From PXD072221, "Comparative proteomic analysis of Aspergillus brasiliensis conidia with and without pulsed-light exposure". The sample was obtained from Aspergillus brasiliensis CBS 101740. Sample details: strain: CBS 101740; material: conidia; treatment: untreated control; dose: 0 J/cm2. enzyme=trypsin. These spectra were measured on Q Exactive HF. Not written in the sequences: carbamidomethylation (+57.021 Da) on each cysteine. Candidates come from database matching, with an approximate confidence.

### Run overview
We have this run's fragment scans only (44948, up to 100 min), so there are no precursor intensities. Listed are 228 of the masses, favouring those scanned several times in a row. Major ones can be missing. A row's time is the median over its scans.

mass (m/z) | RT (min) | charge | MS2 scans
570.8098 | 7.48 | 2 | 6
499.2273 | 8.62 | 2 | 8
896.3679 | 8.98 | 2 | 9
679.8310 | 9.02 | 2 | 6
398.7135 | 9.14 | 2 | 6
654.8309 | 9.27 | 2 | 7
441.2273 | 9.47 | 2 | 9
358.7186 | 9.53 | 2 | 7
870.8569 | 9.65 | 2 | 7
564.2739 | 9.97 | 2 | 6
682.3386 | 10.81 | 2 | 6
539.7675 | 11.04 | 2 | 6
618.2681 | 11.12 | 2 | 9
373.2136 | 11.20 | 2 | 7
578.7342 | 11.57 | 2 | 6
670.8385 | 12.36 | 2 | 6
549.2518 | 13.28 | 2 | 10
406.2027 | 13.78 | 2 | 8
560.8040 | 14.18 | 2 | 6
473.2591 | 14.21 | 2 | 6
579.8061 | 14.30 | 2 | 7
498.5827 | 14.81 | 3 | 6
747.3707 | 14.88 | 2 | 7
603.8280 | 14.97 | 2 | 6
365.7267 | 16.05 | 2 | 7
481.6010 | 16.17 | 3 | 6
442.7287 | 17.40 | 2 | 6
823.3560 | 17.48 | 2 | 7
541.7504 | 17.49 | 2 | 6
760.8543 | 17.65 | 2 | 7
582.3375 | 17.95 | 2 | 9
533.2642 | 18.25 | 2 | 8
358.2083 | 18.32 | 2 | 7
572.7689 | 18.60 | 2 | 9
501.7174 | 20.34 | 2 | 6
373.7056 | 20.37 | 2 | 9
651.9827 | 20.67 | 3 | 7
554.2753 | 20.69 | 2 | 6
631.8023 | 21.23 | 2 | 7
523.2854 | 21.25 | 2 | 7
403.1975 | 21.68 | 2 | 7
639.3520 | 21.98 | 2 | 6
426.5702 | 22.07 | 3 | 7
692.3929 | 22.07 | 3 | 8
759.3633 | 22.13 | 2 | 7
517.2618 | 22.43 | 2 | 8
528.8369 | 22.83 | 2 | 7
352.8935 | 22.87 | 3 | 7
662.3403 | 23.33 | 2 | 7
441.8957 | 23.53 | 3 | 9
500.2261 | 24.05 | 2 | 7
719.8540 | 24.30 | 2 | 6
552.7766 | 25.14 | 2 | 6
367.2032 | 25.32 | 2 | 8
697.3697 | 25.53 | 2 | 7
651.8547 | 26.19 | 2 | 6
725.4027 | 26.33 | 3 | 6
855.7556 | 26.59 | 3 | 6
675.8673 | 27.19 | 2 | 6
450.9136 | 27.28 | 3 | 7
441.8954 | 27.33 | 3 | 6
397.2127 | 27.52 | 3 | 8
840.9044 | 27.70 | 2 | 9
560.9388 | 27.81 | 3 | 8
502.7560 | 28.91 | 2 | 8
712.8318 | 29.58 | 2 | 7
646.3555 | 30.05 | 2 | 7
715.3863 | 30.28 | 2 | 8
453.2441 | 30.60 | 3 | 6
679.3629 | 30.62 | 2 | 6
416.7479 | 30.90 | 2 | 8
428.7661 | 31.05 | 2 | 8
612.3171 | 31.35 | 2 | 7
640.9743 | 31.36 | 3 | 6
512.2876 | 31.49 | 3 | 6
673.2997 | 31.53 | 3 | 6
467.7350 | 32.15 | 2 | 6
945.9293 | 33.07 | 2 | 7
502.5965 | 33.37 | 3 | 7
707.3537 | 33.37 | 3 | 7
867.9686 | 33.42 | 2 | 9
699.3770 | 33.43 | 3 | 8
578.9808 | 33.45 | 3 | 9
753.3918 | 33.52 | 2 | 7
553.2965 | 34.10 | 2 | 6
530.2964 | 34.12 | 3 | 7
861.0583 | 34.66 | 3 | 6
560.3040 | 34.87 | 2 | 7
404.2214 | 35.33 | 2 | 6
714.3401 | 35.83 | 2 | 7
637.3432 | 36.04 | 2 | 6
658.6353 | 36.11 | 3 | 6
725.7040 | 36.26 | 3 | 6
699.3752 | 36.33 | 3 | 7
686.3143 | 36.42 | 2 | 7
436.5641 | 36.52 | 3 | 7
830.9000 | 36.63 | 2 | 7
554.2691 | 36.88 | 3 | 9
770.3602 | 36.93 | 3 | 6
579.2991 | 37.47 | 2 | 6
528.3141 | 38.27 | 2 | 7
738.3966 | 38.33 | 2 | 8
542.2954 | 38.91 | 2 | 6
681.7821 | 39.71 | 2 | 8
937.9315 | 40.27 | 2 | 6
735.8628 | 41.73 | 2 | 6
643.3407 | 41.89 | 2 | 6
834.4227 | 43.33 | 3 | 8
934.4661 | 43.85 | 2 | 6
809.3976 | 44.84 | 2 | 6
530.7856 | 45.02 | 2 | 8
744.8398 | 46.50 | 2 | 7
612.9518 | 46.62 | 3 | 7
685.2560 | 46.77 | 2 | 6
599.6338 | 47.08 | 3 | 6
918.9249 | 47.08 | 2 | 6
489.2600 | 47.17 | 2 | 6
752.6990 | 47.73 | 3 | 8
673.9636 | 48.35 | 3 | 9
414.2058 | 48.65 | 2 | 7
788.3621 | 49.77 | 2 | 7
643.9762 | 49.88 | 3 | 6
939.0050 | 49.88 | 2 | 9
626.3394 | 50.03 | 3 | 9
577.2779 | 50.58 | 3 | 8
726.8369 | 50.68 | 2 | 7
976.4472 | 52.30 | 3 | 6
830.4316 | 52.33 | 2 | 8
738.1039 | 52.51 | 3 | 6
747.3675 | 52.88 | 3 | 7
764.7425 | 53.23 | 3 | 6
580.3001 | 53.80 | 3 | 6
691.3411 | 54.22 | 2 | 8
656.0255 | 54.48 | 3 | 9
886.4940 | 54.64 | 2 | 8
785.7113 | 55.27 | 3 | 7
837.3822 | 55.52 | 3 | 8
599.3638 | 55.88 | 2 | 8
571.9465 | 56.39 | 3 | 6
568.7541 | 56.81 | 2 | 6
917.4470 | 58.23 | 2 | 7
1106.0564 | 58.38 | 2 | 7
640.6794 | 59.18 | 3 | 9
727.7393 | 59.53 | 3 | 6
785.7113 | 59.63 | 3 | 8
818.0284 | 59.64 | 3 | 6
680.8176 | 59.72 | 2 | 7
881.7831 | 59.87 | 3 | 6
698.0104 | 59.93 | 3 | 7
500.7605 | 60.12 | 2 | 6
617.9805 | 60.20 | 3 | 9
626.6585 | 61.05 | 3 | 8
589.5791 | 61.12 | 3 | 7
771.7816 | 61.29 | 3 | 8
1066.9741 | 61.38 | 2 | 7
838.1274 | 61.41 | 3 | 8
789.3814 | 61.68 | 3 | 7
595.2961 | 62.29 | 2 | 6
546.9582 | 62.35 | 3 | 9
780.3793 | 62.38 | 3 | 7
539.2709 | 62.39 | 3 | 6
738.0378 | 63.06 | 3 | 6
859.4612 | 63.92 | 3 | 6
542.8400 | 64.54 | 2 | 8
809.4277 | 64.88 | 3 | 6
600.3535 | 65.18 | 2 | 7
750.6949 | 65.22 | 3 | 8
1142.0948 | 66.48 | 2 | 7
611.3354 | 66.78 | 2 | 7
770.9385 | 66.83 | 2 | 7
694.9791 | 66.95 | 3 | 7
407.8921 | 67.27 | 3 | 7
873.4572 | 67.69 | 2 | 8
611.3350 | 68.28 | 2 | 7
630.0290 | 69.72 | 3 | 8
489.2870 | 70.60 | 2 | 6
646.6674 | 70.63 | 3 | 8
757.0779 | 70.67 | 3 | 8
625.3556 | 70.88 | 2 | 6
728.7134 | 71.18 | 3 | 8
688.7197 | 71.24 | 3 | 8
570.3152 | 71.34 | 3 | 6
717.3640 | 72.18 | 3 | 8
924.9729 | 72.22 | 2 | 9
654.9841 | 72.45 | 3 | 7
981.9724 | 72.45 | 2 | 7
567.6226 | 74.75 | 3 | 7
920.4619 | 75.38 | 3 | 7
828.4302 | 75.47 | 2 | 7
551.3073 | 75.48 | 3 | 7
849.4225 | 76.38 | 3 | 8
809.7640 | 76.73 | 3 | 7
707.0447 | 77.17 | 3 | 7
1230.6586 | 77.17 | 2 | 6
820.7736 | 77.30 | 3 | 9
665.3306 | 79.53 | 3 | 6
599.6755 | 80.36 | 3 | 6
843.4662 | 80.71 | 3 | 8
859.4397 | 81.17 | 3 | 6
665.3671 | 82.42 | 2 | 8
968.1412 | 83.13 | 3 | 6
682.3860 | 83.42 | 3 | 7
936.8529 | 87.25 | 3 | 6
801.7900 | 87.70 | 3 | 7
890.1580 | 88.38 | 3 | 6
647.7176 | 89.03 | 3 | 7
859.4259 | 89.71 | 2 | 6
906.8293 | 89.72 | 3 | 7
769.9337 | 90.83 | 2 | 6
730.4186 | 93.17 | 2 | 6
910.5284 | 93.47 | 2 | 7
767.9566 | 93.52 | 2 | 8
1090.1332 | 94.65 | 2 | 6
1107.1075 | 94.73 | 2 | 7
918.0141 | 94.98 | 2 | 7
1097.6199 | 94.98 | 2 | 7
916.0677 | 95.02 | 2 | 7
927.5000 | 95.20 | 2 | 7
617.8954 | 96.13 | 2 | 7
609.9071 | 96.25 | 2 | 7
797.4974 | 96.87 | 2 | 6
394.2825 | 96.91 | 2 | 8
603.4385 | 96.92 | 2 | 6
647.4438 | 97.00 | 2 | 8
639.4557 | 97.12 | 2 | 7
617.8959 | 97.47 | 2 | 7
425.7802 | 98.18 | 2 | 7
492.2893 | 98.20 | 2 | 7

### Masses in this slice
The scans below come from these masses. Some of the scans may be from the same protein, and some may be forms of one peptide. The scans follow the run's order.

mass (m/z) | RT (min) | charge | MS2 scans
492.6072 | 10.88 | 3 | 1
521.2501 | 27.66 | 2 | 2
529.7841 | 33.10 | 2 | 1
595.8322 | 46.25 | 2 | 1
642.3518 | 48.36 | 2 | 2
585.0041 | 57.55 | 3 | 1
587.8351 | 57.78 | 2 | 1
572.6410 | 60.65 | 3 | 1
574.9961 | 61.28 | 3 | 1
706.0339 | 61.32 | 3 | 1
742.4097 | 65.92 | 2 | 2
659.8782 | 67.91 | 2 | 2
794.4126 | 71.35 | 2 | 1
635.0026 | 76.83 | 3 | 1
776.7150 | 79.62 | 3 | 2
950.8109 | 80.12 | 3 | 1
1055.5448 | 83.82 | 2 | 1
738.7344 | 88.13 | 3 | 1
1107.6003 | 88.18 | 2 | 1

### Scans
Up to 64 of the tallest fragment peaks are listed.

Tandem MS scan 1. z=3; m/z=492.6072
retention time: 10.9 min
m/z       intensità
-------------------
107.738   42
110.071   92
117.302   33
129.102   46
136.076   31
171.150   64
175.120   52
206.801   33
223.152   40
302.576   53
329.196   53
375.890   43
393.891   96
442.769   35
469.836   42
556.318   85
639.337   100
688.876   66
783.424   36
Peak identities:
  175.12 y1
  329.20 y3
  556.32 y5
  639.34 y11^2
  688.88 y12^2
  783.42 b7
  171.15 a2
  110.07 imm. H
Candidate: VVERPTTHNLGPR
Estimated confidence: 0.99

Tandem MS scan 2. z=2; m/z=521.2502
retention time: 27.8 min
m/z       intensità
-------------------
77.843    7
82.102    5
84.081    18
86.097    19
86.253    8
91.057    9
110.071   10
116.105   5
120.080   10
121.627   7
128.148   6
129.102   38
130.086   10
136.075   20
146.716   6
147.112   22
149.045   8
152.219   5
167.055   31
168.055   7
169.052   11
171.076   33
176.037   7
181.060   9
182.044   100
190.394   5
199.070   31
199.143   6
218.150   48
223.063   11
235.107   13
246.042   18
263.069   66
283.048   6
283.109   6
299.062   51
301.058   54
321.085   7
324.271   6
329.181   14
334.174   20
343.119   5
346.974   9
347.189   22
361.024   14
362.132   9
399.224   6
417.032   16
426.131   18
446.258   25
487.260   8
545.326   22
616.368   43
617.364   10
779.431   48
Peak identities: nothing assigned
Candidate: no reliable match

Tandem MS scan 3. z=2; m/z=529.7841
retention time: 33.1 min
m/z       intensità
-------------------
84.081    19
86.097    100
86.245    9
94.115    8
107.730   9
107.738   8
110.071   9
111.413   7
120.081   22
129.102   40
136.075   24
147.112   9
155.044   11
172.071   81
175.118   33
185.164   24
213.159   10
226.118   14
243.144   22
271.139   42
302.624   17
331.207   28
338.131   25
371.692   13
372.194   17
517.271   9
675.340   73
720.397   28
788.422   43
Peak identities:
  175.12 y1
  331.21 y3
  517.27 y5
  675.34 y7
  788.42 y8
  172.07 b2
  271.14 b3
  155.04 b2-NH3
  243.14 a3
  185.16 int. VL-CO
  213.16 int. VL
  86.10 imm. L/I
Candidate: GNVLSAADVGR
Estimated confidence: 0.99

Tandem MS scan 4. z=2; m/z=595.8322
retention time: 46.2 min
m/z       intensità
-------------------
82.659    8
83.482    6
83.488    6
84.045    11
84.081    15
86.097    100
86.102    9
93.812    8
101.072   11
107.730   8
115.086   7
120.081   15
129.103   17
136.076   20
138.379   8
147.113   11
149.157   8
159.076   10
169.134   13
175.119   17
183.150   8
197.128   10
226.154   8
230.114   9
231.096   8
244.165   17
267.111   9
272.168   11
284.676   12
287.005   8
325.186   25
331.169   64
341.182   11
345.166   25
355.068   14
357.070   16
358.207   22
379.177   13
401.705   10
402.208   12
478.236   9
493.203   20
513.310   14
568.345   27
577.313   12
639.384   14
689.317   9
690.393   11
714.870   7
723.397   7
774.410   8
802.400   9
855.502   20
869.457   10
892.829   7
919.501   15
Peak identities:
  175.12 y1
  379.18 y3
  478.24 y4
  577.31 y5
  690.39 y6
  919.50 y8
  159.08 b2
  513.31 y5-CH4SO
  855.50 y8-CH4SO
  244.17 a3
  84.05 imm. Q-NH3
  86.10 imm. L/I
  101.07 imm. Q
Candidate: TGITQLVVGM[Oxidation]R
Estimated confidence: 0.99

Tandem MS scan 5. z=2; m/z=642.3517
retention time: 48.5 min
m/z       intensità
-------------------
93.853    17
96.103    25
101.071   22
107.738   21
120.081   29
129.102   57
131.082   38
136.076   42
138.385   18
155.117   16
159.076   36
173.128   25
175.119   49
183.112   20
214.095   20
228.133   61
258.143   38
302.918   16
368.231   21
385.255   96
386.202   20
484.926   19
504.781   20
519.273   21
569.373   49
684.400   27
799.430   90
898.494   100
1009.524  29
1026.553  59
Peak identities:
  175.12 y1
  385.26 y3
  569.37 y5
  684.40 y6
  799.43 y7
  898.49 y8
  1026.55 y9
  159.08 b2
  258.14 b3
  386.20 b4
  368.23 y3-NH3
  1009.52 y9-NH3
  504.78 y9-H2O^2
  131.08 a2
  228.13 int. VQ
  101.07 imm. Q
Candidate: SAVQVDDAIPIR
Estimated confidence: 0.99

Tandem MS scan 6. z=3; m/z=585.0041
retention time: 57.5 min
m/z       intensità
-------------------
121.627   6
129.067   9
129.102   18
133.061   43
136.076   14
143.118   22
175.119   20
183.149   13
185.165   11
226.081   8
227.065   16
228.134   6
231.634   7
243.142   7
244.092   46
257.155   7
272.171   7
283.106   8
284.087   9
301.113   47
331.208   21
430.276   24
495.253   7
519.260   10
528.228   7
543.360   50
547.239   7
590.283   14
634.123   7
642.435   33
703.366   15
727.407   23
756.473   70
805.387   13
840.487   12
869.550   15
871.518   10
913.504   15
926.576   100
Peak identities:
  175.12 y1
  519.26 y4
  590.28 y5
  703.37 y6
  913.50 y8
  727.41 b7
  840.49 b8
Candidate: IRASLGEIPILASEQR
Estimated confidence: 0.90

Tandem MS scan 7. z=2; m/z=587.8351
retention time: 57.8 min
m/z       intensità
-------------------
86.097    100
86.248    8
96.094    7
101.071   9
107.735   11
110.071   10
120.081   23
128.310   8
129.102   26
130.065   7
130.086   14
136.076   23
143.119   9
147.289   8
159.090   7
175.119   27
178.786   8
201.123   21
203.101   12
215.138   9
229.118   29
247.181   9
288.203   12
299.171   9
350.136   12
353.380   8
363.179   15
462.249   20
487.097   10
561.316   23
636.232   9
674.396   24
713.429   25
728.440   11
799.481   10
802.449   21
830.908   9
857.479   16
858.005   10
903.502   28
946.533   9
Compared with scan 4, the neutral mass is about 15.99 Da lighter. Shared peaks include scan 4's y1. Shifted by that mass: that scan's y3 to 363.18, y4 to 462.25, y5 to 561.32, y6 to 674.40, y8 to 903.50.
Peak identities:
  175.12 y1
  363.18 y3
  462.25 y4
  561.32 y5
  674.40 y6
  802.45 y7
  903.50 y8
  713.43 b7
  215.14 int. IT
  86.10 imm. L/I
  101.07 imm. Q
Candidate: TGITQLVVGMR
Estimated confidence: 0.99

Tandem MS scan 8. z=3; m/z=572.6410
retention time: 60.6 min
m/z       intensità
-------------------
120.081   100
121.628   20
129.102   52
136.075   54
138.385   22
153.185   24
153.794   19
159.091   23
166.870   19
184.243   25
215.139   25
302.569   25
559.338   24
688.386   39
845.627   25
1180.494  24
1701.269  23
Peak identities:
  559.34 y5
  688.39 y6
  129.10 y1-H2O
Candidate: KSALEGAEEIELDLAK
Estimated confidence: 0.60
Other contenders: anything else, 0.40

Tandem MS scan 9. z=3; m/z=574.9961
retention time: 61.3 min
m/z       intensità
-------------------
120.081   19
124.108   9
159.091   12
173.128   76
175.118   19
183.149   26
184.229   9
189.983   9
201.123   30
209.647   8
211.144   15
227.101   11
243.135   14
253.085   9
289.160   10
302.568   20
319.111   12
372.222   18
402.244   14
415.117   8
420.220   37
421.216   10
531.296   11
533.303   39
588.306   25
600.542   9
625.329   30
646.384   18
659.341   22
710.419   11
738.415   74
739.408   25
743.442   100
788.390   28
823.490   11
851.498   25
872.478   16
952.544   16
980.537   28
Peak identities:
  175.12 y1
  420.22 y4
  533.30 y5
  646.38 y6
  743.44 y7
  372.22 y7^2
  872.48 y8
  625.33 b5
  738.42 b6
  851.50 b7
  980.54 b8
  739.41 b13^2
  710.42 a6
  952.54 a8
  173.13 int. LS-CO
  183.15 int. PL-CO
  201.12 int. LS
  211.14 int. PL
  227.10 int. EP
  243.14 int. EL
Candidate: LREPELIEPLLSSAR
Estimated confidence: 0.99

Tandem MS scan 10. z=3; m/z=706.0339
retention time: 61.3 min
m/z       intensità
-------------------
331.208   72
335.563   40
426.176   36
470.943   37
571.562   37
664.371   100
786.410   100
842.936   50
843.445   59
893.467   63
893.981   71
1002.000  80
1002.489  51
Peak identities:
  331.21 y3
  664.37 y13^2
  786.41 y15^2
  842.94 y16^2
  893.47 y17^2
  1002.00 y19^2
  843.45 y16^2+i
Candidate: LGCTIEDIRGNVLSAADVGR
Estimated confidence: 0.90

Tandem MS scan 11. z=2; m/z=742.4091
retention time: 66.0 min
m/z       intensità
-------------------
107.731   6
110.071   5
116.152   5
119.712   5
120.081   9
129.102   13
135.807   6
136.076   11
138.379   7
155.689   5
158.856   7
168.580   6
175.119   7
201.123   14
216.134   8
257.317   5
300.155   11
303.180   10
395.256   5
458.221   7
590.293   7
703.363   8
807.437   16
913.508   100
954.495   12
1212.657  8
Against scan 6, the neutral mass is about 269.19 Da lighter. Shared peaks include that scan's y1, y5, y6 and y8. Moved by the same mass: that scan's b7 to 458.22 (b5 here).
Peak identities:
  175.12 y1
  303.18 y2
  590.29 y5
  703.36 y6
  913.51 y8
  1212.66 y11
  458.22 b5
  201.12 int. SL
  300.16 int. LGE
Candidate: ASLGEIPILASEQR
Estimated confidence: 0.99

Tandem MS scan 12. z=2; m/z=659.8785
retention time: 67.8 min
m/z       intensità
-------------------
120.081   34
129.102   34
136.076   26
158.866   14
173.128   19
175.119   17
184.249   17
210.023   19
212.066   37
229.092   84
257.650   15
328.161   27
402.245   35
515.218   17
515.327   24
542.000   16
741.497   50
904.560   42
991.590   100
Peak identities:
  175.12 y1
  402.25 y4
  515.33 y5
  741.50 y7
  904.56 y8
  991.59 y9
  229.09 b2
  328.16 b3
  212.07 b2-NH3
  136.08 imm. Y
Candidate: NNVSYLIIGGLR
Estimated confidence: 0.99

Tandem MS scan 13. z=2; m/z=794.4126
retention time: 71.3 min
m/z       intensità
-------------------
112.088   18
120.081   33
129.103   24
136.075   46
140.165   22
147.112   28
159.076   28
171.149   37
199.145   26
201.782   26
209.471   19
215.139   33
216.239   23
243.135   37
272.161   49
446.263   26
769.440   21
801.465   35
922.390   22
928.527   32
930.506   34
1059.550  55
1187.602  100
Peak identities:
  147.11 y1
  446.26 y4
  801.47 y7
  930.51 y8
  1059.55 y9
  1187.60 y11
  159.08 b2
  272.16 b3
  129.10 y1-H2O
Candidate: SALEGAEEIELDLAK
Estimated confidence: 0.99

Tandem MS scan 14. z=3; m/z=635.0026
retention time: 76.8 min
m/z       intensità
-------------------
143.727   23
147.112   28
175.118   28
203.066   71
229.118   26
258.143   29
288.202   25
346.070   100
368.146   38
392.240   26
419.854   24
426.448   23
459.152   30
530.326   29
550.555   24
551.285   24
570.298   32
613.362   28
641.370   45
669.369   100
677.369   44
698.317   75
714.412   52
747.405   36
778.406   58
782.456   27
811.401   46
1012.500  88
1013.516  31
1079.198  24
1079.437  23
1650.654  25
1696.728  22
Peak identities:
  175.12 y1
  288.20 y2
  530.33 y4
  677.37 y5
  778.41 y6
  570.30 b5
  669.37 b6
  782.46 b7
  1012.50 b9
  613.36 y5-CH4SO
  714.41 y6-CH4SO
  641.37 a6
Candidate: IRNEGVLDDLTM[Oxidation]EILR
Estimated confidence: 0.99

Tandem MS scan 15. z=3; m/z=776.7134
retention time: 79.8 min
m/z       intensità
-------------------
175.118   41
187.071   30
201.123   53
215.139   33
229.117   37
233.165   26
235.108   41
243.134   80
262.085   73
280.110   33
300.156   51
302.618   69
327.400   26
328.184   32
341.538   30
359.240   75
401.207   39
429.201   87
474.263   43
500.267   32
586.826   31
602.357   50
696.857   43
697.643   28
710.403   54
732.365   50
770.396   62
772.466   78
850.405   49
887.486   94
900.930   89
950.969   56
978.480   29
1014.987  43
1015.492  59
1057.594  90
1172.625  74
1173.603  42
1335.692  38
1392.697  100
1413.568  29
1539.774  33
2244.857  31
Peak identities:
  175.12 y1
  359.24 y3
  474.26 y4
  602.36 y5
  772.47 y7
  887.49 y8
  1057.59 y10
  1172.63 y11
  586.83 y11^2
  1335.69 y12
  1392.70 y13
  696.86 y13^2
  1539.77 y14
  770.40 y14^2
  850.41 y15^2
  900.93 y16^2
  1014.99 y18^2
  187.07 b2
  300.16 b3
  429.20 b4
  201.12 int. VT
  215.14 int. IE-CO
  229.12 int. DI
  243.13 int. IE
  262.09 int. TC
  1015.49 y18^2+i
Candidate: ADIEVTCFGYDGIDAVKDALR
Estimated confidence: 0.99

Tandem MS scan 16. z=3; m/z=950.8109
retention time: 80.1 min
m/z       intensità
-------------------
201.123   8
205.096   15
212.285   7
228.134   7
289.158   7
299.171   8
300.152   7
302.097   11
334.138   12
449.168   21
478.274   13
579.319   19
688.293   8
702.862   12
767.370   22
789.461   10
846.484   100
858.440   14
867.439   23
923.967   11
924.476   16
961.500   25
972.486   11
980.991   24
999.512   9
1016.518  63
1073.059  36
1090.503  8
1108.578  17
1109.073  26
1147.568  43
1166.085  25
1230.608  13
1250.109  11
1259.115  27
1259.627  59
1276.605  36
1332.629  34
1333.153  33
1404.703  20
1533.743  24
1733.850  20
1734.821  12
Peak identities:
  478.27 y4
  579.32 y5
  789.46 y7
  846.48 y8
  961.50 y9
  1147.57 y11
  1276.61 y12
  1404.70 y13
  702.86 y13^2
  1533.74 y14
  767.37 y14^2
  1733.85 y16
  867.44 y16^2
  923.97 y17^2
  980.99 y18^2
  1016.52 y19^2
  1073.06 y20^2
  1108.58 y21^2
  1166.09 y22^2
  1230.61 y23^2
  1259.12 y24^2
  1332.63 y25^2
  858.44 y16-H2O^2
  972.49 y18-NH3^2
  1250.11 y24-H2O^2
  688.29 b7-H2O
  201.12 int. LS
  205.10 int. FG
  228.13 int. NL
  299.17 int. LAN
  300.15 int. DAL
  302.10 int. GED
  334.14 int. FGE
  924.48 y17^2+i
  1109.07 y21^2+i
  1259.63 y24^2+i
Candidate: SVFGEDALANLSIEKEGEDGPITGFVR
Estimated confidence: 0.99

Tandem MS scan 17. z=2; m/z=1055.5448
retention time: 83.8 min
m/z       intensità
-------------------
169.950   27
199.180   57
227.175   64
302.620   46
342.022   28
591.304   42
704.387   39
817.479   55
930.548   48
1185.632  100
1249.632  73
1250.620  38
Peak identities:
  591.30 y5
  704.39 y6
  817.48 y7
  930.55 y8
  1249.63 y11
  227.18 b2
  1185.63 y11-CH4SO
  199.18 a2
Candidate: LLEYDNIDGM[Oxidation]ILLSELSR
Estimated confidence: 0.90

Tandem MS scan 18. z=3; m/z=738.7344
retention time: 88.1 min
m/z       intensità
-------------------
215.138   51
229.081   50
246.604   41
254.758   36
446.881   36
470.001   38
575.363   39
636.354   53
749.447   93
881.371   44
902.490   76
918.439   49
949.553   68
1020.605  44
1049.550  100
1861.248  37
Peak identities:
  636.35 y6
  749.45 y7
  949.55 y9
  1020.61 y10
  918.44 b8
Candidate: QLILDGDYYLATVLSSTLTK
Estimated confidence: 0.90

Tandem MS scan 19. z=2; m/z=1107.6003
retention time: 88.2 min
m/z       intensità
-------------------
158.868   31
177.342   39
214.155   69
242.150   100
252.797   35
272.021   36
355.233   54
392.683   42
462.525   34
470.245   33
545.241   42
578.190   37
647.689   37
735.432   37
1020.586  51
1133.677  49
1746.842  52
Peak identities:
  1020.59 y10
  1133.68 y11
  242.15 b2
  355.23 b3
  214.16 a2
Candidate: QLILDGDYYLATVLSSTLTK
Estimated confidence: 0.60
Other contenders: anything else, 0.40

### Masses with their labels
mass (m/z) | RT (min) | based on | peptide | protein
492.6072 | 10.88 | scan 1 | VVERPTTHNLGPR | Coatomer subunit beta (A0A1L9UQ15)
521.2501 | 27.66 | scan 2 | unknown | -
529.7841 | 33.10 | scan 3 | GNVLSAADVGR | Carrier domain-containing protein (A0A1L9UYG6)
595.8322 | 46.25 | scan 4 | TGITQLVVGM[Oxidation]R | Carrier domain-containing protein (A0A1L9UYG6)
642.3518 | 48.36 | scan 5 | SAVQVDDAIPIR | Coatomer subunit beta (A0A1L9UQ15)
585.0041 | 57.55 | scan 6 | IRASLGEIPILASEQR | Coatomer subunit beta (A0A1L9UQ15)
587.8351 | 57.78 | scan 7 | TGITQLVVGMR | Carrier domain-containing protein (A0A1L9UYG6)
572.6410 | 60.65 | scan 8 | KSALEGAEEIELDLAK (uncertain) | Coatomer subunit beta (A0A1L9UQ15), if the peptide is right
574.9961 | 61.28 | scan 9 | LREPELIEPLLSSAR | Coatomer subunit beta (A0A1L9UQ15)
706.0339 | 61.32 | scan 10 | LGCTIEDIRGNVLSAADVGR | Carrier domain-containing protein (A0A1L9UYG6)
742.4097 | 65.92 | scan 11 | ASLGEIPILASEQR | Coatomer subunit beta (A0A1L9UQ15)
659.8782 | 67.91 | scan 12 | NNVSYLIIGGLR | Carrier domain-containing protein (A0A1L9UYG6)
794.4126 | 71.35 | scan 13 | SALEGAEEIELDLAK | Coatomer subunit beta (A0A1L9UQ15)
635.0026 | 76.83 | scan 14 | IRNEGVLDDLTM[Oxidation]EILR | Coatomer subunit beta (A0A1L9UQ15)
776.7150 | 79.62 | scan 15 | ADIEVTCFGYDGIDAVKDALR | Eukaryotic translation initiation factor 2 subunit alpha (A0A1L9UW80)
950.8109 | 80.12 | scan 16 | SVFGEDALANLSIEKEGEDGPITGFVR | Coatomer subunit beta (A0A1L9UQ15)
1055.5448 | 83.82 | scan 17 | LLEYDNIDGM[Oxidation]ILLSELSR | Eukaryotic translation initiation factor 2 subunit alpha (A0A1L9UW80)
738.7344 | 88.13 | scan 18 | QLILDGDYYLATVLSSTLTK | Coatomer subunit beta (A0A1L9UQ15)
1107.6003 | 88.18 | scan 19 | QLILDGDYYLATVLSSTLTK (uncertain) | Coatomer subunit beta (A0A1L9UQ15), if the peptide is right

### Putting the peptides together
- Scans 1, 5, 6, 9, 11, 13, 14, 16 and 18: 9 peptides of Coatomer subunit beta (ASPBRDRAFT_174744, A0A1L9UQ15). These scans cover residues 127-141, 310-325, 476-491, 556-575, 675-686, 692-706, 776-788 and 906-932 of its 955 residues. Scans 8 and 19 may belong here too.
- Scans 3, 4, 7, 10 and 12: 4 peptides of Carrier domain-containing protein (ASPBRDRAFT_145702, A0A1L9UYG6). These scans cover residues 1987-1998, 2039-2058 and 2214-2224 of its 2359 residues.
- Scans 15 and 17: 2 peptides of Eukaryotic translation initiation factor 2 subunit alpha (ASPBRDRAFT_38217, A0A1L9UW80). These scans cover residues 36-53 and 186-206 of its 308 residues.